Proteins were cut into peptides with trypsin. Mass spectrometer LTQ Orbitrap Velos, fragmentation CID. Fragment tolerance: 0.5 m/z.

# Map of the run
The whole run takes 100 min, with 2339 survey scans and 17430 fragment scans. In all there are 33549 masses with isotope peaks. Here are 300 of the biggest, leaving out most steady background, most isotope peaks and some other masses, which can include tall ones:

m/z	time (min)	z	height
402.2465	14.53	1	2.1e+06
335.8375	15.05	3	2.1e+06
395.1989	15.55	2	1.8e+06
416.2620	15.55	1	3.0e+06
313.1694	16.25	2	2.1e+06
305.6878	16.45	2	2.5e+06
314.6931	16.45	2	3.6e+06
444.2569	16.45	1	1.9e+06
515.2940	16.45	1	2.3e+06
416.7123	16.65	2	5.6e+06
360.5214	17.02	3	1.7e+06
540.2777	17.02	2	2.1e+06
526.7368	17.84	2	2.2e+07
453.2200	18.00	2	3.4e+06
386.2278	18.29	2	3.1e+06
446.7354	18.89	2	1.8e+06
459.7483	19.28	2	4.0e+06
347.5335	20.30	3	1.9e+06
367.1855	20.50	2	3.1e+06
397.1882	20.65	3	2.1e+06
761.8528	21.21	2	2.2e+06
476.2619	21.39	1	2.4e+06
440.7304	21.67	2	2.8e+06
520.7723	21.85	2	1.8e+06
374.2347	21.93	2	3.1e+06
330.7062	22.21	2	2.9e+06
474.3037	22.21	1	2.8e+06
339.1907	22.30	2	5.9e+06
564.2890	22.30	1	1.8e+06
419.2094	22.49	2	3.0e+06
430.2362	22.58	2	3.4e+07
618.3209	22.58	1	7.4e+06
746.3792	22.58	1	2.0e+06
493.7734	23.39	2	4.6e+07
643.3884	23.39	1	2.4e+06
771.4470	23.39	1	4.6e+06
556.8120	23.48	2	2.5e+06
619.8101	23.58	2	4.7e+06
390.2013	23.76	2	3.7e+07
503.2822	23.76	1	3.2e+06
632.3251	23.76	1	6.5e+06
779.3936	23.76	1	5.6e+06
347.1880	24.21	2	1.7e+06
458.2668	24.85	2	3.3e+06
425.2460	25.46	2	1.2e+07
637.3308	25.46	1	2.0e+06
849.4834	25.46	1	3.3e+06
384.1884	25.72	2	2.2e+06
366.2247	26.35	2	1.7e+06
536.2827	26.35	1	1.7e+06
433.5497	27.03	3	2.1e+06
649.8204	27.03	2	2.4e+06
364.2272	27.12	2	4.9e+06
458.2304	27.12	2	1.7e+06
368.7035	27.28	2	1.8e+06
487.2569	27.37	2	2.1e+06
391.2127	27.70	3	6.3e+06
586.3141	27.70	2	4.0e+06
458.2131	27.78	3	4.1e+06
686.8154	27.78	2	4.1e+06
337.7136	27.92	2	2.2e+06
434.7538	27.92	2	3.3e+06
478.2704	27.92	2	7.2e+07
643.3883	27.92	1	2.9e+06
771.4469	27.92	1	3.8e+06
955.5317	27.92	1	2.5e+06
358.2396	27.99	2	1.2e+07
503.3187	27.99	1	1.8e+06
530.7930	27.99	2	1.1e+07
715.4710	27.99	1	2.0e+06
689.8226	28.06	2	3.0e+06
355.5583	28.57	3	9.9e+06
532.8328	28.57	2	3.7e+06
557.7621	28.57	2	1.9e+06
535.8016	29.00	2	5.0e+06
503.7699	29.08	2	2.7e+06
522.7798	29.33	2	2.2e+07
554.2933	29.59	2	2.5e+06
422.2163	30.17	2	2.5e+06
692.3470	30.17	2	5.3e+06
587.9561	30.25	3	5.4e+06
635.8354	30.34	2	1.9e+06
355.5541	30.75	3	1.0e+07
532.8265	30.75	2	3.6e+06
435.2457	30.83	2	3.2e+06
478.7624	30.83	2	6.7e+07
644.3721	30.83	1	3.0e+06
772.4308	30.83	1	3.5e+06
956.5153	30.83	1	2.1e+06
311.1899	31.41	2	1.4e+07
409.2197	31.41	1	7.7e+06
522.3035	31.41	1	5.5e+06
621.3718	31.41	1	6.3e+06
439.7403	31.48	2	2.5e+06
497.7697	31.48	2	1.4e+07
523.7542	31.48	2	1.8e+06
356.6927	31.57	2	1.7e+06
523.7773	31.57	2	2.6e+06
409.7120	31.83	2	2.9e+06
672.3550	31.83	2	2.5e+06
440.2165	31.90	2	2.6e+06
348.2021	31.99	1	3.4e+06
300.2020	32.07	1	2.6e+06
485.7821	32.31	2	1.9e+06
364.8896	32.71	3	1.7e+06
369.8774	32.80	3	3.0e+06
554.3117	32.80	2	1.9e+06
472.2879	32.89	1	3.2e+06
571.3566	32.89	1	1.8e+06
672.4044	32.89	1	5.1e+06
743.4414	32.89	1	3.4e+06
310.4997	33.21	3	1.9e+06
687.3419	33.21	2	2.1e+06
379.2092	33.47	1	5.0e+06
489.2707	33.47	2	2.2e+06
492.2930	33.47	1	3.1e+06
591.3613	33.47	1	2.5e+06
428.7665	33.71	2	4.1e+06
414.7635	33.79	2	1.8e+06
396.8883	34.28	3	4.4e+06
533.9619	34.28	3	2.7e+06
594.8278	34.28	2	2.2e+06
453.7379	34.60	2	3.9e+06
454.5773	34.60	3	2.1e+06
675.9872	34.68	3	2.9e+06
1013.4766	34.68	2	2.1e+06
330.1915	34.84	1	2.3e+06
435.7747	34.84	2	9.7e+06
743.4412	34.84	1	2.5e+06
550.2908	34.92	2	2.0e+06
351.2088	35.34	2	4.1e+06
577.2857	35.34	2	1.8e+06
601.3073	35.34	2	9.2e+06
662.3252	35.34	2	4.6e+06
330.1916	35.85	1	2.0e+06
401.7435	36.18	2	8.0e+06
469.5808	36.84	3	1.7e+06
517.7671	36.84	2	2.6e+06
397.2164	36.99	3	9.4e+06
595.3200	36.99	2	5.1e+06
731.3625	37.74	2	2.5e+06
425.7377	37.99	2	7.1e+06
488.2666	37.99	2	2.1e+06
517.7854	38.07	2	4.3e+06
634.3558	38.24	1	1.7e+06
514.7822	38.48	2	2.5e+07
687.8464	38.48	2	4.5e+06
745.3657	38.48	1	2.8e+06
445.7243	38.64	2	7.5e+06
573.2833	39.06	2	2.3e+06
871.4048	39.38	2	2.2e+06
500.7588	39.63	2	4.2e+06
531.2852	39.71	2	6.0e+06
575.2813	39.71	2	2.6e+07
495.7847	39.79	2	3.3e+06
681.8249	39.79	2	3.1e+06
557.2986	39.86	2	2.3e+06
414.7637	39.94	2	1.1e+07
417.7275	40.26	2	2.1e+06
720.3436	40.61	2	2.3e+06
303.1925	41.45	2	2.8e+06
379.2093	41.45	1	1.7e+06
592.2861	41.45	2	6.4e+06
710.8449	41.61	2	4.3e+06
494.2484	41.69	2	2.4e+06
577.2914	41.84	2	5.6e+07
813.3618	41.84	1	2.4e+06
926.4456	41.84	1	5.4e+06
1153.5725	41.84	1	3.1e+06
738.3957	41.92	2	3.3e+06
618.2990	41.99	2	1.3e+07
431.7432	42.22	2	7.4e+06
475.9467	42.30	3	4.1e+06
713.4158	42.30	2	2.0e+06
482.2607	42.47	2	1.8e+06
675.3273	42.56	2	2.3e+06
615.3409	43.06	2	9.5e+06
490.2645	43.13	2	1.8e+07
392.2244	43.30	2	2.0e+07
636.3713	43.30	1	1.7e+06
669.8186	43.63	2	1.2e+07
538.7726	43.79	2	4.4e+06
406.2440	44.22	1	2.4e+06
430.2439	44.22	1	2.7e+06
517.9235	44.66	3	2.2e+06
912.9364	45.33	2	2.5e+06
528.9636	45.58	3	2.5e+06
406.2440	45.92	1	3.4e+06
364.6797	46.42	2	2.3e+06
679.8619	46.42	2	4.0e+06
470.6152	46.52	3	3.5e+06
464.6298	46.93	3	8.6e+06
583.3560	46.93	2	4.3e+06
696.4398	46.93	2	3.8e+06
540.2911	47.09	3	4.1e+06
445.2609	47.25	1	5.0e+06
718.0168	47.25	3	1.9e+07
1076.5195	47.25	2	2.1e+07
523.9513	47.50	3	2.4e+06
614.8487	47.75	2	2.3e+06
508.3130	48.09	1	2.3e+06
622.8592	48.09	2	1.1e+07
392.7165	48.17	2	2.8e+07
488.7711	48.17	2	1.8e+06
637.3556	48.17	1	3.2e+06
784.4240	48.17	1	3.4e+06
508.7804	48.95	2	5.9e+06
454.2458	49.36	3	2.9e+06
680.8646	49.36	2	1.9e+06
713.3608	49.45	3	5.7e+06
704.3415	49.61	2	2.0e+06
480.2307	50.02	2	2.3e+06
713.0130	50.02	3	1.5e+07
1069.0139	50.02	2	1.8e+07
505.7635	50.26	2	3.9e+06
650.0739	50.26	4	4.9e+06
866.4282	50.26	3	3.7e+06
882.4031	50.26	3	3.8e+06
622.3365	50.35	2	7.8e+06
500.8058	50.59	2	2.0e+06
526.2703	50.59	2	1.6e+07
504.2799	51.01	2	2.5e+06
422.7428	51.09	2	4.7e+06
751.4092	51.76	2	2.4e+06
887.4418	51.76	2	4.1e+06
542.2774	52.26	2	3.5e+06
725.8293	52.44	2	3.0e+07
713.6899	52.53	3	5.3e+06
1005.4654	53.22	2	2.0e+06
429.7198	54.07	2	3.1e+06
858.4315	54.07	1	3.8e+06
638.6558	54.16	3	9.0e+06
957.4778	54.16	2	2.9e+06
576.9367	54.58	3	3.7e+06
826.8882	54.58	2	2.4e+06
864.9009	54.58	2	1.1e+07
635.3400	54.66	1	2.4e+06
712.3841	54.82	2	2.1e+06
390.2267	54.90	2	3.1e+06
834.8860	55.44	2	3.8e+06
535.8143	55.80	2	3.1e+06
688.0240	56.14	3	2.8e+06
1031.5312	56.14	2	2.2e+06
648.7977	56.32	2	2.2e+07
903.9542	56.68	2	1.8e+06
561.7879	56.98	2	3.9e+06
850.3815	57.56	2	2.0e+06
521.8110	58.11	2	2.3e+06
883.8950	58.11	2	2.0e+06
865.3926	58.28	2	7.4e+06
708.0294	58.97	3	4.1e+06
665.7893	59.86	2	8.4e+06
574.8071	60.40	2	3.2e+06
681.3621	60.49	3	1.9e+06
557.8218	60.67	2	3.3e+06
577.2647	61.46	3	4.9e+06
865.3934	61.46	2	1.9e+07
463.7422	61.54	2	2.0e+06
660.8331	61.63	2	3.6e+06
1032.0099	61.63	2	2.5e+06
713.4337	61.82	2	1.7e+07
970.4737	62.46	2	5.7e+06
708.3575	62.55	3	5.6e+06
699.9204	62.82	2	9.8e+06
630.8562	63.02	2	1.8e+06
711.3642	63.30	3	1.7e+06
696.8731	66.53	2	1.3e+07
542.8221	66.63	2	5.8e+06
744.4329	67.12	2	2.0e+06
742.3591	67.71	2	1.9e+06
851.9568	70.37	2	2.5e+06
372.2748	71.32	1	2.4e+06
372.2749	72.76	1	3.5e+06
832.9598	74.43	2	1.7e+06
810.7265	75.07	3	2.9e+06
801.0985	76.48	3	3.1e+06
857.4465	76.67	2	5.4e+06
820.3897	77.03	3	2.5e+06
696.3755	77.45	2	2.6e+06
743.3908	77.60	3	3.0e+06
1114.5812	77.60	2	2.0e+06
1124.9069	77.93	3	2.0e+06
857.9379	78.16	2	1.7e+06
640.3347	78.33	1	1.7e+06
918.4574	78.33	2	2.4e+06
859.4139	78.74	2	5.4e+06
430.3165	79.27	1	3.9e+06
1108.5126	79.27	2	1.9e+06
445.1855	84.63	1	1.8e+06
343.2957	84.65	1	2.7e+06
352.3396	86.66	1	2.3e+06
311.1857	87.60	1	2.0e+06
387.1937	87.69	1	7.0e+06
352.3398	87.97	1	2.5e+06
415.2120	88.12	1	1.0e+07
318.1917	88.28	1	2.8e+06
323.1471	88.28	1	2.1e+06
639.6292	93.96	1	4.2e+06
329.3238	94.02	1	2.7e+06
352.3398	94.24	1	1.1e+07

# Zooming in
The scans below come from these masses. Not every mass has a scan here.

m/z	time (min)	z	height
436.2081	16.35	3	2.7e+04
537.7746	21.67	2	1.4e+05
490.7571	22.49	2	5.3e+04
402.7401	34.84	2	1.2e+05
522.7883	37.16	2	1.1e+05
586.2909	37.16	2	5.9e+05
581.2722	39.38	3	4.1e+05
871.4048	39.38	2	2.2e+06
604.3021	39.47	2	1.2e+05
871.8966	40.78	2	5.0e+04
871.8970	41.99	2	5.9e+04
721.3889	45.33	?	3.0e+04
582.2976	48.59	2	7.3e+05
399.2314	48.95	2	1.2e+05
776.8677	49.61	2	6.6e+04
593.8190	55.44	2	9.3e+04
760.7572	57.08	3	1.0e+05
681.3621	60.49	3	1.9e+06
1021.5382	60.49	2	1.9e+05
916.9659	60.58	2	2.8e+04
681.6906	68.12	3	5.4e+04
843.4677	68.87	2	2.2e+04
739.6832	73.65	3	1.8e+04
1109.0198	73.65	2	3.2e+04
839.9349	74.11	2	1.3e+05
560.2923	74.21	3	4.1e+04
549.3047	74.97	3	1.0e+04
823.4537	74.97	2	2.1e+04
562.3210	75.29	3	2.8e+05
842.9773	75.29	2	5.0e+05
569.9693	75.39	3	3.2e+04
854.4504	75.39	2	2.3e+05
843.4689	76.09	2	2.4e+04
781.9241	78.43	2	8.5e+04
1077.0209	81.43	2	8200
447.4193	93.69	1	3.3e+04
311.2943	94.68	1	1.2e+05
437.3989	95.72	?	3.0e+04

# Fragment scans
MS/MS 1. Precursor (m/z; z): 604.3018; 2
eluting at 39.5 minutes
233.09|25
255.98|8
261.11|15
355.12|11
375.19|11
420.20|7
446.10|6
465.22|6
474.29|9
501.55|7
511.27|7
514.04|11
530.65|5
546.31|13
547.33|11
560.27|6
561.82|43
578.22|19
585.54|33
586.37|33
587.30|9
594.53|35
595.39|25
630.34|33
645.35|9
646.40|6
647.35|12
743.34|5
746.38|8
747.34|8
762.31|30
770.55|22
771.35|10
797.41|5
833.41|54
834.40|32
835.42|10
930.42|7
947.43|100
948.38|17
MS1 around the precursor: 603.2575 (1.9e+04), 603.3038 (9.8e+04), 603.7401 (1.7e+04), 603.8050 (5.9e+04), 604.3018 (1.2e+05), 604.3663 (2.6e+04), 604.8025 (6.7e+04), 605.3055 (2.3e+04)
Annotation: 546.31 -> y4, 645.35 -> y5 +V, 746.38 -> y6 +T, 833.41 -> y7 +S, 255.98 -> b3-H2O, 355.12 -> b4-H2O, 594.53 -> parent-H2O 2+, 834.40 -> y7 isotope
Ranked matches:
1. DASVSTVEIER with an M+2 precursor	leaning, 75%
2. something else	doubtful, 25%

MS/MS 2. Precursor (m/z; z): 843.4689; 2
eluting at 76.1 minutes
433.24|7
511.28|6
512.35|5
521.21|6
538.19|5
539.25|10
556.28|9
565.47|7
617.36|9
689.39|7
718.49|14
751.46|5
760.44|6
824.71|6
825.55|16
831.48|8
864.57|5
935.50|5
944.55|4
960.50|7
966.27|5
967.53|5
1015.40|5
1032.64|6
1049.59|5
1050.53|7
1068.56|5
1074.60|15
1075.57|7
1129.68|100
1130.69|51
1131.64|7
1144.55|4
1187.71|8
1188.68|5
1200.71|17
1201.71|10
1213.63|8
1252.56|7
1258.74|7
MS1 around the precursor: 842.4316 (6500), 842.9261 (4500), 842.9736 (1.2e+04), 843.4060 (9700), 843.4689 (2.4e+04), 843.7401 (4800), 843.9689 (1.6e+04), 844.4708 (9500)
Annotation: 433.24 -> y4, 617.36 -> y6 +AI, 718.49 -> y7 +T, 831.48 -> y8 +I, 960.50 -> y9 +E, 1074.60 -> y10 +N, 1187.71 -> y11 +I, 1258.74 -> y12 +A, 967.53 -> b9, 1068.56 -> b10 +T, 1050.53 -> b10-H2O, 1075.57 -> y10 isotope, 1188.68 -> y11 isotope
Ranked matches:
1. IVDVAINEITAITGQK with an M+1 precursor	leaning, 75%
2. something else	doubtful, 25%

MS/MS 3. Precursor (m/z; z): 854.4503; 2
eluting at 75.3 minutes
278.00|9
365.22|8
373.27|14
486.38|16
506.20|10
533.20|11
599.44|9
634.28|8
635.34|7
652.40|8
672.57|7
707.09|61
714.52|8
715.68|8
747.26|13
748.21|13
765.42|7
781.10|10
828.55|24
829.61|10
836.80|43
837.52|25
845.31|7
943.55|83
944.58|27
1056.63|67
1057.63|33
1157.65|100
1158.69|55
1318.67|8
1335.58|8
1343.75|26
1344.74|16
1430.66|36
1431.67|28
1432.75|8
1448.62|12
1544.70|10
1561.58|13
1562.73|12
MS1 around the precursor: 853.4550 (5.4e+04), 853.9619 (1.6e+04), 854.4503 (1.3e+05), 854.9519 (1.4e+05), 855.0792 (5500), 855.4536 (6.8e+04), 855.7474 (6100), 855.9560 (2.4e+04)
Annotation: 373.27 -> y3 +LIK, 486.38 -> y4 +L, 599.44 -> y5 +I, 714.52 -> y6 +D, 828.55 -> y7 +N, 943.55 -> y8 +D, 1056.63 -> y9 +L, 1157.65 -> y10 +T, 1343.75 -> y11 +W, 672.57 -> y11 2+, 278.00 -> b2 +YN, 365.22 -> b3 +S, 652.40 -> b5 +WT, 765.42 -> b6 +L, 1335.58 -> b11, 1448.62 -> b12 +L, 707.09 -> y12-H2O 2+, 533.20 -> b4-H2O, 634.28 -> b5-H2O, 747.26 -> b6-H2O, 1318.67 -> b11-NH3, 1430.66 -> y12 or b12-H2O, 1544.70 -> b13-NH3 or y13, 845.31 -> parent-H2O 2+, 829.61 -> y7 isotope, 944.58 -> y8 isotope, 1057.63 -> y9 isotope, 1158.69 -> y10 isotope, 1344.74 -> y11 isotope
Ranked matches:
1. YNSWTLDNDILLIK	confident, 99%

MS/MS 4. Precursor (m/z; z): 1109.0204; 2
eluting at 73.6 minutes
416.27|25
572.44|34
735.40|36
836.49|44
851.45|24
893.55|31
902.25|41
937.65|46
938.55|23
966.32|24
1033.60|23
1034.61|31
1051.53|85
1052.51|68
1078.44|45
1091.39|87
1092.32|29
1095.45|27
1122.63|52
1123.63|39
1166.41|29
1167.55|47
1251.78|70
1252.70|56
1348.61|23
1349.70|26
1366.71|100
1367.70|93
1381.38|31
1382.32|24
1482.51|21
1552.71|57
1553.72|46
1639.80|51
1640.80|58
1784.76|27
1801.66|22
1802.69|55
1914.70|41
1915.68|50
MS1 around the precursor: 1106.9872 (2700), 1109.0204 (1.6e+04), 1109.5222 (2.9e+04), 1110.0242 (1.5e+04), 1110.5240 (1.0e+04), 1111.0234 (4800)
Annotation: 416.27 -> y4, 572.44 -> y6 +GV, 735.40 -> y7 +Y, 836.49 -> y8 +T, 937.65 -> y9 +T, 1051.53 -> y10 +N, 1122.63 -> y11 +A, 1251.78 -> y12 +E, 1366.71 -> y13 +D, 1552.71 -> y14 +W, 1639.80 -> y15 +S, 1802.69 -> y16 +Y, 902.25 -> y16 2+, 851.45 -> b7, 966.32 -> b8 +D, 1095.45 -> b9 +E, 1166.41 -> b10 +A, 1381.38 -> b12 +NT, 1482.51 -> b13 +T, 1801.66 -> b16 +YGV, 1914.70 -> b17 +L, 1033.60 -> y10-H2O, 1348.61 -> y13-H2O, 1349.70 -> y13-NH3, 1784.76 -> b16-NH3 or y16-H2O, 938.55 -> y9 isotope, 1052.51 -> y10 isotope, 1123.63 -> y11 isotope, 1252.70 -> y12 isotope, 1367.70 -> y13 isotope, 1382.32 -> b12 isotope, 1553.72 -> y14 isotope, 1640.80 -> y15 isotope, 1915.68 -> b17 isotope
Ranked matches:
1. ADIDYSWDEANTTYGVLGVK	confident, 99%

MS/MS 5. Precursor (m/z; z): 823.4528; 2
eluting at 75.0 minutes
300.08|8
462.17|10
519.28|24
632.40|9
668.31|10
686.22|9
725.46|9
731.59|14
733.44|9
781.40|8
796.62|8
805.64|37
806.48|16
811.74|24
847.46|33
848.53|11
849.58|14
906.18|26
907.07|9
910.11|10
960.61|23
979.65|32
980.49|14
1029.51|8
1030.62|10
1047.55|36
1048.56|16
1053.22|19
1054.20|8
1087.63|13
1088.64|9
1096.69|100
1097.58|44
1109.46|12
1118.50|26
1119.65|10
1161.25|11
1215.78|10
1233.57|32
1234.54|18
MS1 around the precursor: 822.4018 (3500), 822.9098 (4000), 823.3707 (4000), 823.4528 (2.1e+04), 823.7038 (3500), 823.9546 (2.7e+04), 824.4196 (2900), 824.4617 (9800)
Annotation: 462.17 -> y4, 519.28 -> y5 +G, 632.40 -> y6 +I, 733.44 -> y7 +T, 847.46 -> y8 +N, 960.61 -> y9 +L, 1047.55 -> y10 +S, 1118.50 -> y11 +A, 1233.57 -> y12 +D, 300.08 -> b3 +IDA, 686.22 -> b7, 1029.51 -> y10-H2O, 1030.62 -> y10-NH3, 668.31 -> b7-H2O, 781.40 -> b8-H2O, 1109.46 -> b11-H2O, 848.53 -> y8 isotope, 1048.56 -> y10 isotope, 1119.65 -> y11 isotope, 1234.54 -> y12 isotope
Ranked matches:
1. IDAIDASLNTIGTTLK	confident, 99%

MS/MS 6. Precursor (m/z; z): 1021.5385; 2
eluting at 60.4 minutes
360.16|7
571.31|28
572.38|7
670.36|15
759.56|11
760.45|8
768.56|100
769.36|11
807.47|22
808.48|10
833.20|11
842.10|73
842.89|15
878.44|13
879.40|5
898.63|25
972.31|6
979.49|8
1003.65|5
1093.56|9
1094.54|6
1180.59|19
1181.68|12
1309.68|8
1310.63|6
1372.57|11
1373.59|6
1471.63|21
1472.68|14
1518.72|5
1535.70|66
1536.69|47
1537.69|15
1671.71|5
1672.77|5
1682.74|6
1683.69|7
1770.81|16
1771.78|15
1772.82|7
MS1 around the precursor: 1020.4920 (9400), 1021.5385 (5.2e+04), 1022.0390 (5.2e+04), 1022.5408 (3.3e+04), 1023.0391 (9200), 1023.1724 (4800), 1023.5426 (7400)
Annotation: 571.31 -> y5, 670.36 -> y6 +V, 807.47 -> y7 +H, 878.44 -> y8 +A, 979.49 -> y9 +T, 1093.56 -> y10 +N, 1180.59 -> y11 +S, 1309.68 -> y12 +E, 1535.70 -> y14 +PE, 768.56 -> y14 2+, 1682.74 -> y15 +F, 842.10 -> y15 2+, 898.63 -> y16 2+ +I, 360.16 -> b3 +VFI, 1372.57 -> b12, 1471.63 -> b13 +V, 1671.71 -> b15 +SL, 1770.81 -> b16 +V, 1518.72 -> y14-NH3, 759.56 -> y14-H2O 2+, 572.38 -> y5 isotope, 808.48 -> y7 isotope, 879.40 -> y8 isotope, 1094.54 -> y10 isotope, 1181.68 -> y11 isotope, 1310.63 -> y12 isotope, 1373.59 -> b12 isotope, 1472.68 -> b13 isotope, 1536.69 -> y14 isotope, 1672.77 -> b15 isotope, 1683.69 -> y15 isotope, 1771.78 -> b16 isotope
Ranked matches:
1. VFIFPEESNTAHVSLVPR	confident, 99%

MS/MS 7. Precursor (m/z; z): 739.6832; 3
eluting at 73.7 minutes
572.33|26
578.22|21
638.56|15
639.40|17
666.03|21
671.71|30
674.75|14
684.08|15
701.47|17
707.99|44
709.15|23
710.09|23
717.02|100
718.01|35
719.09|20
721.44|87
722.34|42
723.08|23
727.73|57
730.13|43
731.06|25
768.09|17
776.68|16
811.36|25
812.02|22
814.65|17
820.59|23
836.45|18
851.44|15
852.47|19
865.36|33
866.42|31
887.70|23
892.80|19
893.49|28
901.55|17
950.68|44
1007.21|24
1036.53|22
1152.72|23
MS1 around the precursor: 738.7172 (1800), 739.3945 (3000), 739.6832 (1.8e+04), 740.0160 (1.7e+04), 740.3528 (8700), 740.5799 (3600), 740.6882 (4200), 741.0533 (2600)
Same neutral mass as scan 4, at another charge and at about the same time. Recurring here: that scan's b7, y6 and y8.
Annotation: 572.33 -> y6, 836.45 -> y8 +TY, 684.08 -> y13 2+, 820.59 -> y15 2+ +SW, 578.22 -> b5, 851.44 -> b7 +SW, 901.55 -> b16 2+
Ranked matches:
1. ADIDYSWDEANTTYGVLGVK	fairly confident, 90%

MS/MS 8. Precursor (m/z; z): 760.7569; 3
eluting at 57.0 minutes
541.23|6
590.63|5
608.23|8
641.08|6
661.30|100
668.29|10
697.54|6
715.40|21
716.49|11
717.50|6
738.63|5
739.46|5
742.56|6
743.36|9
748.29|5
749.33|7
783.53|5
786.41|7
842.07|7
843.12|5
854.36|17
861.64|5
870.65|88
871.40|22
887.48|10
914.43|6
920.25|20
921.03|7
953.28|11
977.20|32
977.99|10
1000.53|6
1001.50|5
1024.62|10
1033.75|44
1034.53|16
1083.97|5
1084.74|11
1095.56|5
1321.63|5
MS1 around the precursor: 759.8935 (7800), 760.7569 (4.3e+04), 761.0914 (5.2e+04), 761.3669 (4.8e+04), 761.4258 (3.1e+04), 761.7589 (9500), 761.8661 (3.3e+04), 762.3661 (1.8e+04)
Annotation: 715.40 -> y7, 786.41 -> y8 +A, 887.48 -> y9 +T, 1000.53 -> y10 +L, 842.07 -> y16 2+, 870.65 -> y17 2+ +G, 920.25 -> y18 2+ +V, 977.20 -> y19 2+ +N, 1033.75 -> y20 2+ +L, 1083.97 -> y21 2+ +T, 541.23 -> b5, 641.08 -> b12 2+, 783.53 -> b15 2+ +LTA, 861.64 -> y17-H2O 2+, 1024.62 -> y20-H2O 2+, 743.36 -> b7-H2O, 716.49 -> y7 isotope, 1001.50 -> y10 isotope
Ranked matches:
1. ITLNVGYSHPVVLTAPEGVSVK	confident, 99%

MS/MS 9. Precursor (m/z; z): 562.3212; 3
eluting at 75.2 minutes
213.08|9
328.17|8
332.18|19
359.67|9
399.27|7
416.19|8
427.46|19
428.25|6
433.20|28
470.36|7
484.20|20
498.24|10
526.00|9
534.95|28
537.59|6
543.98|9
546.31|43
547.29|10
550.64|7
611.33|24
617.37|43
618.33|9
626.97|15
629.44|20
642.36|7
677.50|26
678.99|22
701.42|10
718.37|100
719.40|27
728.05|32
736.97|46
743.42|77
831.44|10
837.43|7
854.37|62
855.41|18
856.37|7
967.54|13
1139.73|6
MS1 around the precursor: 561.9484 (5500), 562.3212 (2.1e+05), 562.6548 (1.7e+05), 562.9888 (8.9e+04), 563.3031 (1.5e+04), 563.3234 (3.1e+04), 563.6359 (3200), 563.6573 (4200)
Annotation: 332.18 -> y3 +GQK, 433.20 -> y4 +T, 546.31 -> y5 +I, 617.37 -> y6 +A, 718.37 -> y7 +T, 359.67 -> y7 2+, 831.44 -> y8 +I, 537.59 -> y10 2+ +NE, 736.97 -> y14 2+, 213.08 -> b2 +IV, 328.17 -> b3 +D, 498.24 -> b5 +VA, 611.33 -> b6 +I, 854.37 -> b8 +NE, 967.54 -> b9 +I, 484.20 -> b9 2+, 534.95 -> b10 2+ +T, 1139.73 -> b11 +A, 626.97 -> b12 2+ +I, 677.50 -> b13 2+ +T, 701.42 -> y7-NH3, 728.05 -> y14-H2O 2+, 837.43 -> b8-NH3, 526.00 -> b10-H2O 2+, 399.27 -> a4, 470.36 -> a5, 416.19 -> y8 2+ or y4-NH3, 547.29 -> y5 isotope, 618.33 -> y6 isotope, 719.40 -> y7 isotope, 855.41 -> b8 isotope
Ranked matches:
1. IVDVAINEITAITGQK	confident, 99%

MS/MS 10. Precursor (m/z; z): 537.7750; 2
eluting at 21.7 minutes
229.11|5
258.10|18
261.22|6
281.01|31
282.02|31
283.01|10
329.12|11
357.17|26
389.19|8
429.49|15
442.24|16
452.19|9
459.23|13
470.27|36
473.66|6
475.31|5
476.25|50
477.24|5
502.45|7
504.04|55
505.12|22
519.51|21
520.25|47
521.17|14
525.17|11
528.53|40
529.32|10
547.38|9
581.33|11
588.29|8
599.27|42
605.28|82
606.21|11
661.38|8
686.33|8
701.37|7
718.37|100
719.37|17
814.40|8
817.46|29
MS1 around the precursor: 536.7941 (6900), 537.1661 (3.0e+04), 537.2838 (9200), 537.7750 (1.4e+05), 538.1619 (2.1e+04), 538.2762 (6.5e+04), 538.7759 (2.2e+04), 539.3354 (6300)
Annotation: 261.22 -> y2 +NK, 389.19 -> y3 +Q, 476.25 -> y4 +S, 605.28 -> y5 +E, 718.37 -> y6 +L, 817.46 -> y7 +V, 473.66 -> y8 2+ +E, 502.45 -> y9 2+ +G, 258.10 -> b3 +AGE, 357.17 -> b4 +V, 470.27 -> b5 +L, 599.27 -> b6 +E, 686.33 -> b7 +S, 814.40 -> b8 +Q, 459.23 -> y4-NH3, 588.29 -> y5-NH3, 701.37 -> y6-NH3, 452.19 -> b5-H2O, 581.33 -> b6-H2O, 329.12 -> a4, 442.24 -> a5, 528.53 -> parent-H2O 2+, 477.24 -> y4 isotope, 606.21 -> y5 isotope, 719.37 -> y6 isotope
Ranked matches:
1. AGEVLESQNK	confident, 99%

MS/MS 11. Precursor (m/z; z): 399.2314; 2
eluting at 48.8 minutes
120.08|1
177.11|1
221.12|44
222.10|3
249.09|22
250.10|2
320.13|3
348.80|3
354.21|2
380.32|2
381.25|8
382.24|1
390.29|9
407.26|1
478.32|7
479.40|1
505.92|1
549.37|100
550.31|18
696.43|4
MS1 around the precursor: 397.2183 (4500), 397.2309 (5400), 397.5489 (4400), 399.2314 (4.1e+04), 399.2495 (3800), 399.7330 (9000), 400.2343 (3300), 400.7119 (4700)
Annotation: 407.26 -> y3 +IFK, 478.32 -> y4 +A, 549.37 -> y5 +A, 249.09 -> b2 +FT, 320.13 -> b3 +A, 221.12 -> a2, 479.40 -> y4 isotope, 550.31 -> y5 isotope
Ranked matches:
1. FTAAIFK	leaning, 65%
2. something else	doubtful, 35%

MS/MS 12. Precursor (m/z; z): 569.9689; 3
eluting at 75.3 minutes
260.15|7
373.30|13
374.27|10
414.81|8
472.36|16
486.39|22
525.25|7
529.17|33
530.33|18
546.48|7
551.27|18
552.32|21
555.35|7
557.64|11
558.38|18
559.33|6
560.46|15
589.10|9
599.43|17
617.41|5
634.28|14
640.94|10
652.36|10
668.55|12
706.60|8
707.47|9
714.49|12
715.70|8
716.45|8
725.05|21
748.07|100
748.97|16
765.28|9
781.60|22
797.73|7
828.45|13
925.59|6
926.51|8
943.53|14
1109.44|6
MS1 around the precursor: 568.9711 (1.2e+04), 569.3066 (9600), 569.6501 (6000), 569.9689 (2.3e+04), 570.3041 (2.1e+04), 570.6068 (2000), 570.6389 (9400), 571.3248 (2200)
Same neutral mass as scan 3, at another charge and at about the same time. Shared peaks include that scan's b5, b6, y3, y4, y5, y6, y7 and y8.
Annotation: 373.30 -> y3 +LIK, 486.39 -> y4 +L, 599.43 -> y5 +I, 714.49 -> y6 +D, 828.45 -> y7 +N, 414.81 -> y7 2+, 943.53 -> y8 +D, 472.36 -> y8 2+, 529.17 -> y9 2+ +L, 551.27 -> b4, 652.36 -> b5 +T, 765.28 -> b6 +L, 1109.44 -> b9 +DND, 555.35 -> b9 2+, 668.55 -> b11 2+ +IL, 725.05 -> b12 2+ +L, 781.60 -> b13 2+ +I, 925.59 -> y8-H2O, 926.51 -> y8-NH3, 634.28 -> b5-H2O, 546.48 -> b9-H2O 2+
Ranked matches:
1. YNSWTLDNDILLIK	confident, 99%

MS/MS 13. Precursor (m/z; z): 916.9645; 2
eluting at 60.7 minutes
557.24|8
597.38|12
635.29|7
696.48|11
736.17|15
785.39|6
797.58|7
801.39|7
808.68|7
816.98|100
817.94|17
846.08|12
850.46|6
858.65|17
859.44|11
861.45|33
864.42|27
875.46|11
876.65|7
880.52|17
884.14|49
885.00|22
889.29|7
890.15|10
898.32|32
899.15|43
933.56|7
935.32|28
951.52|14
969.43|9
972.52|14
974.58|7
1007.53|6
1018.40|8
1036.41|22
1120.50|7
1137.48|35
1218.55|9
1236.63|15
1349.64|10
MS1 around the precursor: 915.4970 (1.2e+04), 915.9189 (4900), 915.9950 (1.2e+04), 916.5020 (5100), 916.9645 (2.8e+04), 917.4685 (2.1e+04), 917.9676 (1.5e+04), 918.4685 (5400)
Annotation: 635.29 -> y5, 736.17 -> y6 +T, 864.42 -> y7 +Q, 935.32 -> y8 +A, 1036.41 -> y9 +T, 1137.48 -> y10 +T, 1236.63 -> y11 +V, 1349.64 -> y12 +I, 597.38 -> b6, 696.48 -> b7 +V, 797.58 -> b8 +T, 898.32 -> b9 +T, 969.43 -> b10 +A, 1018.40 -> y9-H2O, 1120.50 -> y10-NH3, 1218.55 -> y11-H2O, 880.52 -> b9-H2O, 951.52 -> b10-H2O
Ranked matches:
1. GLDVVIVTTAQTDEESR	confident, 99%

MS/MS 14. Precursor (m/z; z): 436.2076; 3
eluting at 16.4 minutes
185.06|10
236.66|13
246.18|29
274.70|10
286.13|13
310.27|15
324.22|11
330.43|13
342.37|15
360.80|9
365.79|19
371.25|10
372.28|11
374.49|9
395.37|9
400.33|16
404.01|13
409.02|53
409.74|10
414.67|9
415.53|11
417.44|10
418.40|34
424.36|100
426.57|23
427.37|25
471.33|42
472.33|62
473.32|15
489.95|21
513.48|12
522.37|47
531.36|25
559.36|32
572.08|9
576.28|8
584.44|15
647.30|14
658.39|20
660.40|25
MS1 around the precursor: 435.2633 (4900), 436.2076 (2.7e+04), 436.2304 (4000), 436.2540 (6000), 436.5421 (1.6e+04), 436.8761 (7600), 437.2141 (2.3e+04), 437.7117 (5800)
Annotation: 246.18 -> y2 +VK, 472.33 -> y4 +PE, 236.66 -> y4 2+, 559.36 -> y5 +S, 660.40 -> y6 +T, 576.28 -> b5, 647.30 -> b6 +A, 324.22 -> b6 2+, 418.40 -> b8 2+ +TS, 531.36 -> b10 2+ +PE, 522.37 -> b10-H2O 2+, 473.32 -> y4 isotope
Ranked matches:
1. YM(ox)HGAATSPEVK	confident, 98%

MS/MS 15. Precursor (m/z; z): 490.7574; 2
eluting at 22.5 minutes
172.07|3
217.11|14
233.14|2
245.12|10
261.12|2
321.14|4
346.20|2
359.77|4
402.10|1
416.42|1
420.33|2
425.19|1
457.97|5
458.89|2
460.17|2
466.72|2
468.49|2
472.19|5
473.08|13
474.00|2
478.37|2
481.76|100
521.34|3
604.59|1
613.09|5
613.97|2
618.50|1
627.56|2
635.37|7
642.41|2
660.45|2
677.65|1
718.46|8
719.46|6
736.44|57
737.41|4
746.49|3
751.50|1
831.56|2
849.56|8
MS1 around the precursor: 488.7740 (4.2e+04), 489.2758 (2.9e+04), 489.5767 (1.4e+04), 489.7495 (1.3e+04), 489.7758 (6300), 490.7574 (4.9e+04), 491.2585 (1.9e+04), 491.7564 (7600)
Annotation: 321.14 -> y3 +SSK, 420.33 -> y4 +V, 521.34 -> y5 +T, 635.37 -> y6 +N, 736.44 -> y7 +T, 849.56 -> y8 +L, 245.12 -> b2 +ML, 346.20 -> b3 +T, 718.46 -> y7-H2O, 359.77 -> y7-H2O 2+, 217.11 -> a2 or y2-NH3, 481.76 -> parent-H2O 2+, 737.41 -> y7 isotope
Ranked matches:
1. MLTNTVSSK	confident, 99%

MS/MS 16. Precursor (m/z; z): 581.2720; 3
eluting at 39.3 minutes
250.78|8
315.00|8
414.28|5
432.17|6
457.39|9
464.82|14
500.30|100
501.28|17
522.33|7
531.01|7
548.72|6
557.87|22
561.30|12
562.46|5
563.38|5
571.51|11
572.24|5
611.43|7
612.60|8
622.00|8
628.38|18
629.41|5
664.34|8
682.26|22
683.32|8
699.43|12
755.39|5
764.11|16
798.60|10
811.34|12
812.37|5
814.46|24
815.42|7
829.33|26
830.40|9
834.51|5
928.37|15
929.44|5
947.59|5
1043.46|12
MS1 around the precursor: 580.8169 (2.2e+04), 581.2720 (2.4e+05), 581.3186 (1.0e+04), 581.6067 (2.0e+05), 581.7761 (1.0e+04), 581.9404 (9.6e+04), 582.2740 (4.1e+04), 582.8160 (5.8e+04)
Annotation: 500.30 -> y4, 250.78 -> y4 2+, 628.38 -> y5 +Q, 699.43 -> y6 +A, 814.46 -> y7 +D, 457.39 -> y8 2+ +V, 531.01 -> y9 2+ +F, 612.60 -> y10 2+ +Y, 764.11 -> y13 2+ +SES, 432.17 -> b4, 682.26 -> b6 +SY, 829.33 -> b7 +F, 928.37 -> b8 +V, 464.82 -> b8 2+, 1043.46 -> b9 +D, 557.87 -> b10 2+ +A, 622.00 -> b11 2+ +Q, 798.60 -> b14 2+ +PQQ, 611.43 -> y5-NH3, 414.28 -> b4-H2O, 664.34 -> b6-H2O, 811.34 -> b7-H2O, 548.72 -> b10-H2O 2+, 501.28 -> y4 isotope, 629.41 -> y5 isotope, 683.32 -> b6 isotope, 815.42 -> y7 isotope, 830.40 -> b7 isotope, 929.44 -> b8 isotope
Ranked matches:
1. SQSESYFVDAQPQQK	confident, 99%

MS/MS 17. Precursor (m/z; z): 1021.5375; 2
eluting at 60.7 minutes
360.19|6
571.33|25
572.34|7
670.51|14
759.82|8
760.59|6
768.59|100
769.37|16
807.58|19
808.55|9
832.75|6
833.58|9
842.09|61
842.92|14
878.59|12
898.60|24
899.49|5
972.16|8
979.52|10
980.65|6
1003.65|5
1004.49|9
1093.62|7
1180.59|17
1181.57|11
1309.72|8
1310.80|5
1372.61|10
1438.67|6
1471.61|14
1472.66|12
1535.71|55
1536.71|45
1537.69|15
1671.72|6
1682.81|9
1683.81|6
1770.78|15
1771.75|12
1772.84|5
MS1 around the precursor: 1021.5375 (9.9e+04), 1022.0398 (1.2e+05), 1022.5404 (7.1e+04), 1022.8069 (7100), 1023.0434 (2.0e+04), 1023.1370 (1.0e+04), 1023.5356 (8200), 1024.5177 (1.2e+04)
The same precursor as scan 6 and at about the same time. Recurring here: that scan's y10, y11, y12, y14, y14 2+, y15, y15 2+ and y16 2+.
Annotation: 571.33 -> y5, 670.51 -> y6 +V, 807.58 -> y7 +H, 878.59 -> y8 +A, 979.52 -> y9 +T, 1093.62 -> y10 +N, 1180.59 -> y11 +S, 1309.72 -> y12 +E, 1438.67 -> y13 +E, 1535.71 -> y14 +P, 768.59 -> y14 2+, 1682.81 -> y15 +F, 842.09 -> y15 2+, 898.60 -> y16 2+ +I, 972.16 -> y17 2+ +F, 360.19 -> b3 +VFI, 1372.61 -> b12, 1471.61 -> b13 +V, 1671.72 -> b15 +SL, 1770.78 -> b16 +V, 759.82 -> y14-H2O 2+ or y14-NH3 2+, 572.34 -> y5 isotope, 808.55 -> y7 isotope, 980.65 -> y9 isotope, 1181.57 -> y11 isotope, 1310.80 -> y12 isotope, 1472.66 -> b13 isotope, 1536.71 -> y14 isotope, 1683.81 -> y15 isotope, 1771.75 -> b16 isotope
Ranked matches:
1. VFIFPEESNTAHVSLVPR	confident, 99%

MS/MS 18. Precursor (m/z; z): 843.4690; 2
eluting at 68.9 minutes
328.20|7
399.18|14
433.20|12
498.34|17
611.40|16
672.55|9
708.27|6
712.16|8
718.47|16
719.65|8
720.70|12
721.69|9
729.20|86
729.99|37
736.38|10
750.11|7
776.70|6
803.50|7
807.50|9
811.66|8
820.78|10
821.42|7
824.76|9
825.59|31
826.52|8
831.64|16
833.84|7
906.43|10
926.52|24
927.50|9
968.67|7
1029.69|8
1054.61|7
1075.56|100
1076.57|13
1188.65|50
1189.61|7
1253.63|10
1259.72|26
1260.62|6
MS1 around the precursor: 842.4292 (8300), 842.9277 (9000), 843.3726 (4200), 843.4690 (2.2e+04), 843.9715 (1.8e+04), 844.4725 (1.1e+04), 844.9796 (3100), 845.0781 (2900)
Compared with scan 9, the neutral mass is about 0.98 Da heavier. Recurring here: that scan's b3, b5, b6, y4, y7 and y8.
Annotation: 433.20 -> y4, 718.47 -> y7 +TAI, 831.64 -> y8 +I, 1075.56 -> y10 +N(deam)E, 1188.65 -> y11 +I, 1259.72 -> y12 +A, 328.20 -> b3 +IVD, 498.34 -> b5 +VA, 611.40 -> b6 +I, 968.67 -> b9 +N(deam)EI, 1253.63 -> b12 +TAI, 708.27 -> b7-H2O, 399.18 -> a4, 719.65 -> y7 isotope, 1076.57 -> y10 isotope, 1189.61 -> y11 isotope, 1260.62 -> y12 isotope
Ranked matches:
1. IVDVAIN(deam)EITAITGQK	fairly confident, 90%

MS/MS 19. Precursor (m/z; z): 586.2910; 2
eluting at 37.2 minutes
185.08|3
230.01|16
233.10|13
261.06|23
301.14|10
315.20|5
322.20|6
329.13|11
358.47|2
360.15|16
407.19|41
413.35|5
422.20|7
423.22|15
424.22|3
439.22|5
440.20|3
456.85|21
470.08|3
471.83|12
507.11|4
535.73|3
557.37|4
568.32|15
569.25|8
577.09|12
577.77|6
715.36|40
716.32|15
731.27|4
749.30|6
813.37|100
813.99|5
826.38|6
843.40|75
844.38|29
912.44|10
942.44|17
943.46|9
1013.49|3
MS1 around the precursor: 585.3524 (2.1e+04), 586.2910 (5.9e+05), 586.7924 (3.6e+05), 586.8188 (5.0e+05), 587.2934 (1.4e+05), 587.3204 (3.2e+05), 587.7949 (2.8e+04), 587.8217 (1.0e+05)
Annotation: 322.20 -> y2 +FR, 423.22 -> y3 +T, 715.36 -> y5 +EY, 843.40 -> y6 +Q, 422.20 -> y6 2+, 942.44 -> y7 +V, 471.83 -> y7 2+, 1013.49 -> y8 +A, 535.73 -> y9 2+ +G, 230.01 -> b3 +TGA, 329.13 -> b4 +V, 749.30 -> b7 +QEY, 826.38 -> y6-NH3, 413.35 -> y6-H2O 2+, 439.22 -> b5-H2O, 731.27 -> b7-H2O, 301.14 -> a4, 568.32 -> b6-H2O or y4-H2O, 577.09 -> parent-H2O 2+, 424.22 -> y3 isotope, 716.32 -> y5 isotope, 844.38 -> y6 isotope, 943.46 -> y7 isotope
Ranked matches:
1. TGAVQEYTFR	confident, 99%

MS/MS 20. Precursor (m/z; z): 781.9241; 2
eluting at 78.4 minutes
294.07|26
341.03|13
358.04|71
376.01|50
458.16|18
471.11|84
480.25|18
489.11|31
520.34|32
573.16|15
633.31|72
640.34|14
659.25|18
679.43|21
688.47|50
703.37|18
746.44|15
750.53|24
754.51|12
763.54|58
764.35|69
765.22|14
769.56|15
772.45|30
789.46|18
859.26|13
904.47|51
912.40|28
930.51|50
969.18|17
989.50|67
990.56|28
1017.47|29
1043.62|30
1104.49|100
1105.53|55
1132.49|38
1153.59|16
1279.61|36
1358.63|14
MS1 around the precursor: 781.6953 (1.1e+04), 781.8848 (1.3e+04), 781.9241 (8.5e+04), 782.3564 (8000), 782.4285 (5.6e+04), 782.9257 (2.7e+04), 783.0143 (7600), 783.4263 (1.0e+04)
Annotation: 520.34 -> y5, 633.31 -> y6 +L, 789.46 -> y8 +GV, 904.47 -> y9 +D, 1017.47 -> y10 +L, 1132.49 -> y11 +D, 1279.61 -> y12 +F, 640.34 -> y12 2+, 659.25 -> b6, 930.51 -> b9 +DGV, 1043.62 -> b10 +L, 912.40 -> b9-H2O, 746.44 -> a7
Ranked matches:
1. GLLFDLDGVLTNSAK	confident, 99%

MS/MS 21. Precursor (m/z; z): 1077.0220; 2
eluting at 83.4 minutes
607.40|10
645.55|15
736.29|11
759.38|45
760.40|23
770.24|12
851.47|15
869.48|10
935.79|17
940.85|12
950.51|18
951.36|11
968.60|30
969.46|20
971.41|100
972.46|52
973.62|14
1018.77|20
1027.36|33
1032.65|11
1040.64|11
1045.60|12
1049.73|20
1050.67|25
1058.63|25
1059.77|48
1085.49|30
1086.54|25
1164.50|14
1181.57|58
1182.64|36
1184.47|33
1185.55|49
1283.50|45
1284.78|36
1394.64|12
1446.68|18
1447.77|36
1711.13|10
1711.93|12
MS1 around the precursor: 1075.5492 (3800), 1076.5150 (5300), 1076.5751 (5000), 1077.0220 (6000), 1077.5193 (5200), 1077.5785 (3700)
Annotation: nothing assigned
Ranked matches: none found

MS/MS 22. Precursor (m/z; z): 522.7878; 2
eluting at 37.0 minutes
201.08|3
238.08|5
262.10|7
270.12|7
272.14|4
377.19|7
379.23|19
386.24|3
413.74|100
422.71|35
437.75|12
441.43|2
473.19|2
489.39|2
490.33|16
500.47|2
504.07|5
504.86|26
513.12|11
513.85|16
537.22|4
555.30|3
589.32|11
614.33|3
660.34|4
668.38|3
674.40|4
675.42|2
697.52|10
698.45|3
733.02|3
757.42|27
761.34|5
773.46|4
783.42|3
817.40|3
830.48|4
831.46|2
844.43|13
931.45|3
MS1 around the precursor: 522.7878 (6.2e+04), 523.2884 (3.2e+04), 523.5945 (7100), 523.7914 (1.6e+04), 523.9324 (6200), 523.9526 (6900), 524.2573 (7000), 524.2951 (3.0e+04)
Annotation: 262.10 -> y2 +SR, 377.19 -> y3 +N(deam), 490.33 -> y4 +L, 589.32 -> y5 +V, 660.34 -> y6 +A, 757.42 -> y7 +P, 379.23 -> y7 2+, 844.43 -> y8 +S, 422.71 -> y8 2+, 931.45 -> y9 +S, 201.08 -> b2 +LS, 555.30 -> b6, 668.38 -> b7 +L, 783.42 -> b8 +N(deam), 473.19 -> y4-NH3, 413.74 -> y8-H2O 2+, 270.12 -> b3-H2O, 537.22 -> b6-H2O, 513.85 -> parent-H2O 2+
Ranked matches:
1. LSSPAVLN(deam)SR	confident, 99%

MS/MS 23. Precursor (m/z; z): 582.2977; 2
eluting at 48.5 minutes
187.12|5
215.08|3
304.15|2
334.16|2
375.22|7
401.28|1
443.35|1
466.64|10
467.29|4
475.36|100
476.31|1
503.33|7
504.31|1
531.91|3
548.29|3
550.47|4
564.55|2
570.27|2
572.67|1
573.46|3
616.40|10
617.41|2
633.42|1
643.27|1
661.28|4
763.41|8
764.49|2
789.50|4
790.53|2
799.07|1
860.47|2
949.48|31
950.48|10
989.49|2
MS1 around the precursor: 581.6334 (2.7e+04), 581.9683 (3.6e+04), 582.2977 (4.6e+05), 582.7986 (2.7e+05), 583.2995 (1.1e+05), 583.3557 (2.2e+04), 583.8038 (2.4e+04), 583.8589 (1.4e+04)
Annotation: 304.15 -> y2 +ER, 375.22 -> y3 +A, 503.33 -> y4 +Q, 616.40 -> y5 +L, 763.41 -> y6 +M(ox), 949.48 -> y7 +W, 475.36 -> y7 2+, 531.91 -> y8 2+ +I, 215.08 -> b2 +TI, 401.28 -> b3 +W, 548.29 -> b4 +M(ox), 661.28 -> b5 +L, 789.50 -> b6 +Q, 860.47 -> b7 +A, 989.49 -> b8 +E, 187.12 -> a2, 466.64 -> y7-H2O 2+ or y7-NH3 2+, 573.46 -> parent-H2O 2+, 504.31 -> y4 isotope, 617.41 -> y5 isotope, 764.49 -> y6 isotope, 790.53 -> b6 isotope, 950.48 -> y7 isotope
Ranked matches:
1. TIWM(ox)LQAER	confident, 99%

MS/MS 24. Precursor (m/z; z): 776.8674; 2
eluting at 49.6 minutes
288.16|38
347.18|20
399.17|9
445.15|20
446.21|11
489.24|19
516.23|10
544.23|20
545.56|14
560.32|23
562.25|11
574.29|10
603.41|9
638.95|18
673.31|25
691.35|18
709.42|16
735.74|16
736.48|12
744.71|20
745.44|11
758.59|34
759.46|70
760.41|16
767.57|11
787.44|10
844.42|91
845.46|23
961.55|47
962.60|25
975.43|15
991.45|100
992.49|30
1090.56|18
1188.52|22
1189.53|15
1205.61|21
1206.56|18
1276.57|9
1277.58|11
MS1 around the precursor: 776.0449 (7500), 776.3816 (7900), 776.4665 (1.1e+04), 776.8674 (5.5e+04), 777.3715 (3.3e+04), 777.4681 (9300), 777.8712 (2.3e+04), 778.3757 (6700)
Annotation: 347.18 -> y3 +AEK, 560.32 -> y5 +NV, 673.31 -> y6 +L, 787.44 -> y7 +N, 844.42 -> y8 +G, 991.45 -> y9 +M(ox), 1090.56 -> y10 +V, 1205.61 -> y11 +D, 603.41 -> y11 2+, 1276.57 -> y12 +A, 638.95 -> y12 2+, 562.25 -> b5, 709.42 -> b6 +M(ox), 1206.56 -> b11, 1277.58 -> b12 +A, 445.15 -> b4-H2O, 544.23 -> b5-H2O, 691.35 -> b6-H2O, 975.43 -> b9-H2O, 1188.52 -> b11-H2O or y11-NH3, 845.46 -> y8 isotope, 992.49 -> y9 isotope
Ranked matches:
1. EFADVM(ox)GNLNVAEK	confident, 99%

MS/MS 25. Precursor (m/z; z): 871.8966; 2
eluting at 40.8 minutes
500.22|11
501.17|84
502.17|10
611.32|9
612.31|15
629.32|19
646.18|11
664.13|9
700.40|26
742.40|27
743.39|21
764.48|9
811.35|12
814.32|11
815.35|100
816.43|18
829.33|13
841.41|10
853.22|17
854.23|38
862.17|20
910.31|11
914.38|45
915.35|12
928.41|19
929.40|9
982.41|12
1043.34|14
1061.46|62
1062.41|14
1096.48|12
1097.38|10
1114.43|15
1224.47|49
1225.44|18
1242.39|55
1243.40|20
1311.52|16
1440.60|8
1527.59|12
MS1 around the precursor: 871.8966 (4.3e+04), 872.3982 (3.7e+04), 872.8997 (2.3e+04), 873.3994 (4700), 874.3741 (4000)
Annotation: 501.17 -> y4, 629.32 -> y5 +Q, 700.40 -> y6 +A, 815.35 -> y7 +D, 914.38 -> y8 +V, 1061.46 -> y9 +F, 1224.47 -> y10 +Y, 1311.52 -> y11 +S, 1440.60 -> y12 +E, 1527.59 -> y13 +S, 764.48 -> y13 2+, 829.33 -> b7, 928.41 -> b8 +V, 1043.34 -> b9 +D, 1114.43 -> b10 +A, 1242.39 -> b11 +Q, 611.32 -> y5-H2O, 612.31 -> y5-NH3, 664.13 -> b6-H2O, 811.35 -> b7-H2O, 910.31 -> b8-H2O, 1096.48 -> b10-H2O, 816.43 -> y7 isotope, 915.35 -> y8 isotope, 929.40 -> b8 isotope, 1062.41 -> y9 isotope, 1243.40 -> b11 isotope
Ranked matches:
1. SQSESYFVDAQPQQ(deam)K	tentative, 45%
2. SQSESYFVDAQPQ(deam)QK	tentative, 40%
3. SQSESYFVDAQ(deam)PQQK	doubtful, 10%

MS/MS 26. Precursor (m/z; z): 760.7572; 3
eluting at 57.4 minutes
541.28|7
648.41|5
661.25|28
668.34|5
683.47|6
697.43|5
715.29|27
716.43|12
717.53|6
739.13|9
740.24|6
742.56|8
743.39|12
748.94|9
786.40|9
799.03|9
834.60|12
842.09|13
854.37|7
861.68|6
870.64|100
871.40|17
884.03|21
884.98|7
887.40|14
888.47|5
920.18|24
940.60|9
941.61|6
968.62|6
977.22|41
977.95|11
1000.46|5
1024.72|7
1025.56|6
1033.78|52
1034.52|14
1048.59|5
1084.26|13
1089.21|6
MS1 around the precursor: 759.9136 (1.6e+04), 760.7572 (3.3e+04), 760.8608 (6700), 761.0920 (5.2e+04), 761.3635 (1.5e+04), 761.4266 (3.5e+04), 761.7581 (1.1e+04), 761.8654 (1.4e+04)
Same precursor as scan 8 and at about the same time. The peaks in common include scan 8's y9, y10, y16 2+, y17 2+, y18 2+, y19 2+, y20 2+ and y21 2+.
Annotation: 715.29 -> y7, 786.40 -> y8 +A, 887.40 -> y9 +T, 1000.46 -> y10 +L, 648.41 -> y13 2+ +PVV, 842.09 -> y16 2+ +YSH, 870.64 -> y17 2+ +G, 920.18 -> y18 2+ +V, 977.22 -> y19 2+ +N, 1033.78 -> y20 2+ +L, 1084.26 -> y21 2+ +T, 541.28 -> b5, 743.39 -> b7-H2O, 739.13 -> b14-H2O 2+, 716.43 -> y7 isotope, 888.47 -> y9 isotope
Ranked matches:
1. ITLNVGYSHPVVLTAPEGVSVK	confident, 99%

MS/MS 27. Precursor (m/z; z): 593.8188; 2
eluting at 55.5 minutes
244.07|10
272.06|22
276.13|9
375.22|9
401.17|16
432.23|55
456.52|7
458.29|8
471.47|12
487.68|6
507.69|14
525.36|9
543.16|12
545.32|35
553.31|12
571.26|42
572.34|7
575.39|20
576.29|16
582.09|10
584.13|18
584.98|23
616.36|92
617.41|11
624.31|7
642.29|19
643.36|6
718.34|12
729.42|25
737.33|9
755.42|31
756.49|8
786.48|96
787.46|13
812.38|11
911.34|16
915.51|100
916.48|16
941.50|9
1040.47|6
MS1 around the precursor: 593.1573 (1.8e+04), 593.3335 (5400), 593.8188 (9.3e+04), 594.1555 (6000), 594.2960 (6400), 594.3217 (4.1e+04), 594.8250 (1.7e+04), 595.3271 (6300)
Annotation: 276.13 -> y2 +EK, 375.22 -> y3 +V, 432.23 -> y4 +G, 545.32 -> y5 +L, 616.36 -> y6 +A, 729.42 -> y7 +I, 786.48 -> y8 +G, 915.51 -> y9 +E, 507.69 -> y10 2+ +V, 272.06 -> b3 +DGV, 401.17 -> b4 +E, 571.26 -> b6 +GI, 642.29 -> b7 +A, 755.42 -> b8 +L, 812.38 -> b9 +G, 911.34 -> b10 +V, 1040.47 -> b11 +E, 553.31 -> b6-H2O, 624.31 -> b7-H2O, 737.33 -> b8-H2O, 244.07 -> a3, 458.29 -> b5 or y9 2+, 584.98 -> parent-H2O 2+, 572.34 -> b6 isotope, 617.41 -> y6 isotope, 643.36 -> b7 isotope, 756.49 -> b8 isotope, 787.46 -> y8 isotope, 916.48 -> y9 isotope
Ranked matches:
1. DGVEGIALGVEK	confident, 99%

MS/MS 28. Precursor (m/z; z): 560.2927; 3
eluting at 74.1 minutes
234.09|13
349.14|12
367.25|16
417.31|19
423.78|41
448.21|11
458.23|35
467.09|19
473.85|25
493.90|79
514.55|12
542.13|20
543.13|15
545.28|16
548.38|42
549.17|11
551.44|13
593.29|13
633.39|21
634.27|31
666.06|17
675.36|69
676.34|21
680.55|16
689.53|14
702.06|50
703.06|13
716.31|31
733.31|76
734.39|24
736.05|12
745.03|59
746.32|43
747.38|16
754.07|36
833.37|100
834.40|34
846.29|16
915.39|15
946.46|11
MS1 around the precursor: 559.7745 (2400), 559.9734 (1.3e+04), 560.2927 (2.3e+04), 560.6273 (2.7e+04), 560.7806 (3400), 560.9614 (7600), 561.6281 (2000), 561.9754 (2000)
Annotation: 234.09 -> y2 +SK, 349.14 -> y3 +D, 448.21 -> y4 +V, 675.36 -> y6 +LN, 746.32 -> y7 +A, 833.37 -> y8 +S, 417.31 -> y8 2+, 946.46 -> y9 +L, 473.85 -> y9 2+, 689.53 -> y13 2+, 754.07 -> y14 2+ +E, 634.27 -> b6, 733.31 -> b7 +V, 367.25 -> b7 2+, 846.29 -> b8 +L, 423.78 -> b8 2+, 467.09 -> b9 2+ +S, 666.06 -> b13 2+, 545.28 -> y5-NH3, 680.55 -> y13-H2O 2+, 716.31 -> b7-NH3, 915.39 -> b9-H2O, 458.23 -> b9-H2O 2+, 493.90 -> b10-H2O 2+, 676.34 -> y6 isotope, 734.39 -> b7 isotope, 747.38 -> y7 isotope, 834.40 -> y8 isotope
Ranked matches:
1. TAEFANVLSALNVDSK	confident, 99%

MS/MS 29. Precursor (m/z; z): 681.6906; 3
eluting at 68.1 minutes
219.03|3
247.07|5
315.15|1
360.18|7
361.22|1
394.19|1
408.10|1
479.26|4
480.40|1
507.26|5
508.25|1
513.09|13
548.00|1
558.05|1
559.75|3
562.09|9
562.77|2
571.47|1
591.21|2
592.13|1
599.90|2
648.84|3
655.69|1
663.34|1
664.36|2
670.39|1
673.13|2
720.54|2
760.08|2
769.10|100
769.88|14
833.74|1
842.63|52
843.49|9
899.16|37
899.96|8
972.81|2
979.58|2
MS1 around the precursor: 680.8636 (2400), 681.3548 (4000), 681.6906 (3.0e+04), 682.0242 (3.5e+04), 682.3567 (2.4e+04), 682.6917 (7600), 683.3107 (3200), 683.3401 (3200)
Annotation: 979.58 -> y9, 720.54 -> y13 2+, 769.10 -> y14 2+ +P, 513.09 -> y14 3+, 842.63 -> y15 2+ +F, 562.09 -> y15 3+, 899.16 -> y16 2+ +I, 599.90 -> y16 3+, 648.84 -> y17 3+ +F, 247.07 -> b2 +VF, 360.18 -> b3 +I, 507.26 -> b4 +F, 219.03 -> a2, 479.26 -> a4, 361.22 -> b3 isotope, 508.25 -> b4 isotope
Ranked matches:
1. VFIFPEESN(deam)TAHVSLVPR	fairly confident, 95%

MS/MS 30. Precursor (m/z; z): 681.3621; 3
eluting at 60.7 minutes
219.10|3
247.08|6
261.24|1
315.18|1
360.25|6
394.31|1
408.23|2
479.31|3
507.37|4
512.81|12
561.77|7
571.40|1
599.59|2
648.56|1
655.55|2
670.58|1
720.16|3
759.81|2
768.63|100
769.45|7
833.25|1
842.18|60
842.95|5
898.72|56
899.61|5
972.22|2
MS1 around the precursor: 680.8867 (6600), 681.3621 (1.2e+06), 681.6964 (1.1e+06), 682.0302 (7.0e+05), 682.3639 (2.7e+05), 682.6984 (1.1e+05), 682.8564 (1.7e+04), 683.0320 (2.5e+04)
The same neutral mass as scan 6, at another charge and at about the same time. Recurring here: that scan's b3, y5, y14 2+, y15 2+ and y16 2+.
Annotation: 571.40 -> y5, 720.16 -> y13 2+, 768.63 -> y14 2+ +P, 512.81 -> y14 3+, 842.18 -> y15 2+ +F, 561.77 -> y15 3+, 898.72 -> y16 2+ +I, 599.59 -> y16 3+, 247.08 -> b2 +VF, 360.25 -> b3 +I, 507.37 -> b4 +F, 219.10 -> a2, 479.31 -> a4
Ranked matches:
1. VFIFPEESNTAHVSLVPR	fairly confident, 90%

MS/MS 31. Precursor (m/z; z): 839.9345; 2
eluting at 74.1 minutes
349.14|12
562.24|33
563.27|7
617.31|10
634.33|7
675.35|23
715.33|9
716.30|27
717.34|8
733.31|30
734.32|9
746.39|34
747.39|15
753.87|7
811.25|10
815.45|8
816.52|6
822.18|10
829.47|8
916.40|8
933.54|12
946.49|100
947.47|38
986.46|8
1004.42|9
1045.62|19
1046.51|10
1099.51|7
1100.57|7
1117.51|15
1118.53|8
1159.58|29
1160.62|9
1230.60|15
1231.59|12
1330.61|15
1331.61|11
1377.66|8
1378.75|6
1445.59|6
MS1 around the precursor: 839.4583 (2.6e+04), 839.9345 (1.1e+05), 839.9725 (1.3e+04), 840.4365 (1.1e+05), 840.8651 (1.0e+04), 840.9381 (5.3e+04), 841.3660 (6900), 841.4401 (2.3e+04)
Same neutral mass as scan 28, at another charge and at about the same time. Shared peaks include that scan's b6, b7, y3, y6, y7, y9 and y14 2+.
Annotation: 349.14 -> y3 +DSK, 562.24 -> y5 +NV, 675.35 -> y6 +L, 746.39 -> y7 +A, 946.49 -> y9 +LS, 1045.62 -> y10 +V, 1159.58 -> y11 +N, 1230.60 -> y12 +A, 1377.66 -> y13 +F, 753.87 -> y14 2+ +E, 634.33 -> b6, 733.31 -> b7 +V, 933.54 -> b9 +LS, 1004.42 -> b10 +A, 1117.51 -> b11 +L, 1330.61 -> b13 +NV, 1445.59 -> b14 +D, 815.45 -> y8-H2O, 617.31 -> b6-NH3, 715.33 -> b7-H2O, 716.30 -> b7-NH3, 829.47 -> b8-NH3, 916.40 -> b9-NH3, 986.46 -> b10-H2O, 1099.51 -> b11-H2O, 1100.57 -> b11-NH3, 563.27 -> y5 isotope, 717.34 -> b7-NH3 isotope, 734.32 -> b7 isotope, 747.39 -> y7 isotope, 947.47 -> y9 isotope, 1046.51 -> y10 isotope, 1118.53 -> b11 isotope, 1160.62 -> y11 isotope, 1331.61 -> b13 isotope, 1378.75 -> y13 isotope
Ranked matches:
1. TAEFANVLSALNVDSK	confident, 99%

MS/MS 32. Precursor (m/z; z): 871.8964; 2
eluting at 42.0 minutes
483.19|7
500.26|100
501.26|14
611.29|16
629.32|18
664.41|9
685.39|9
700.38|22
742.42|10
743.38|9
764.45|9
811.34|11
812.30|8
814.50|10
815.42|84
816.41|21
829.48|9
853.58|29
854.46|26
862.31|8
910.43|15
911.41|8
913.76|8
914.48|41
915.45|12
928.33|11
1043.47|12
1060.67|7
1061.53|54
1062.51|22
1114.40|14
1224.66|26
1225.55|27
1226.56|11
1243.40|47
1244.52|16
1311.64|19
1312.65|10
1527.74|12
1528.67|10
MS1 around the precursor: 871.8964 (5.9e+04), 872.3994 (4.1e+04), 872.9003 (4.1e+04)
Against scan 16, this peptide measures about 0.98 Da heavier. Shared peaks include that scan's b7, b8, b9, y4 and y13 2+.
Annotation: 500.26 -> y4, 629.32 -> y5 +Q(deam), 700.38 -> y6 +A, 815.42 -> y7 +D, 914.48 -> y8 +V, 1061.53 -> y9 +F, 1224.66 -> y10 +Y, 1311.64 -> y11 +S, 1527.74 -> y13 +SE, 764.45 -> y13 2+, 829.48 -> b7, 928.33 -> b8 +V, 1043.47 -> b9 +D, 1114.40 -> b10 +A, 1243.40 -> b11 +Q(deam), 483.19 -> y4-NH3, 611.29 -> y5-H2O, 664.41 -> b6-H2O, 811.34 -> b7-H2O, 910.43 -> b8-H2O, 1225.55 -> b11-H2O, 816.41 -> y7 isotope, 915.45 -> y8 isotope, 1062.51 -> y9 isotope, 1226.56 -> b11-H2O isotope, 1244.52 -> b11 isotope, 1312.65 -> y11 isotope, 1528.67 -> y13 isotope
Ranked matches:
1. SQSESYFVDAQ(deam)PQQK	confident, 99%

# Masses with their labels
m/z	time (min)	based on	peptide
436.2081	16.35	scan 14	YM(ox)HGAATSPEVK
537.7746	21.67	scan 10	AGEVLESQNK
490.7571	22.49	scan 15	MLTNTVSSK
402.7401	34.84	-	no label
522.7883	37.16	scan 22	LSSPAVLN(deam)SR
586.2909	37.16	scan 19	TGAVQEYTFR
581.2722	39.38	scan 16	SQSESYFVDAQPQQK
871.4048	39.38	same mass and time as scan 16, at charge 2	SQSESYFVDAQPQQK
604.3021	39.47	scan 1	DASVSTVEIER with an M+2 precursor (uncertain)
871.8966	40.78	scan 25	SQSESYFVDAQPQQ(deam)K (site uncertain)
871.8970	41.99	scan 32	SQSESYFVDAQ(deam)PQQK
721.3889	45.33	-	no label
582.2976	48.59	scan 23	TIWM(ox)LQAER
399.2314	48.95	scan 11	FTAAIFK (uncertain)
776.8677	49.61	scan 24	EFADVM(ox)GNLNVAEK
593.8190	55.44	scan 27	DGVEGIALGVEK
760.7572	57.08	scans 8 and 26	ITLNVGYSHPVVLTAPEGVSVK
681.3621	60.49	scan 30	VFIFPEESNTAHVSLVPR
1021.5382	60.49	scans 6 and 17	VFIFPEESNTAHVSLVPR
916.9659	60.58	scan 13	GLDVVIVTTAQTDEESR
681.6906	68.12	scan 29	VFIFPEESN(deam)TAHVSLVPR
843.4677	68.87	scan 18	IVDVAIN(deam)EITAITGQK
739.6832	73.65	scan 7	ADIDYSWDEANTTYGVLGVK
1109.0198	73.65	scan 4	ADIDYSWDEANTTYGVLGVK
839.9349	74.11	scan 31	TAEFANVLSALNVDSK
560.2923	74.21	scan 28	TAEFANVLSALNVDSK
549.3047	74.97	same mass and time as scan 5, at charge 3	IDAIDASLNTIGTTLK
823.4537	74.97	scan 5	IDAIDASLNTIGTTLK
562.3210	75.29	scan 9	IVDVAINEITAITGQK
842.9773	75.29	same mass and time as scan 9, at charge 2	IVDVAINEITAITGQK
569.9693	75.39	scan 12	YNSWTLDNDILLIK
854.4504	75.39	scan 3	YNSWTLDNDILLIK
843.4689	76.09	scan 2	IVDVAINEITAITGQK with an M+1 precursor (uncertain)
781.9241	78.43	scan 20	GLLFDLDGVLTNSAK
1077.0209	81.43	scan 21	no label
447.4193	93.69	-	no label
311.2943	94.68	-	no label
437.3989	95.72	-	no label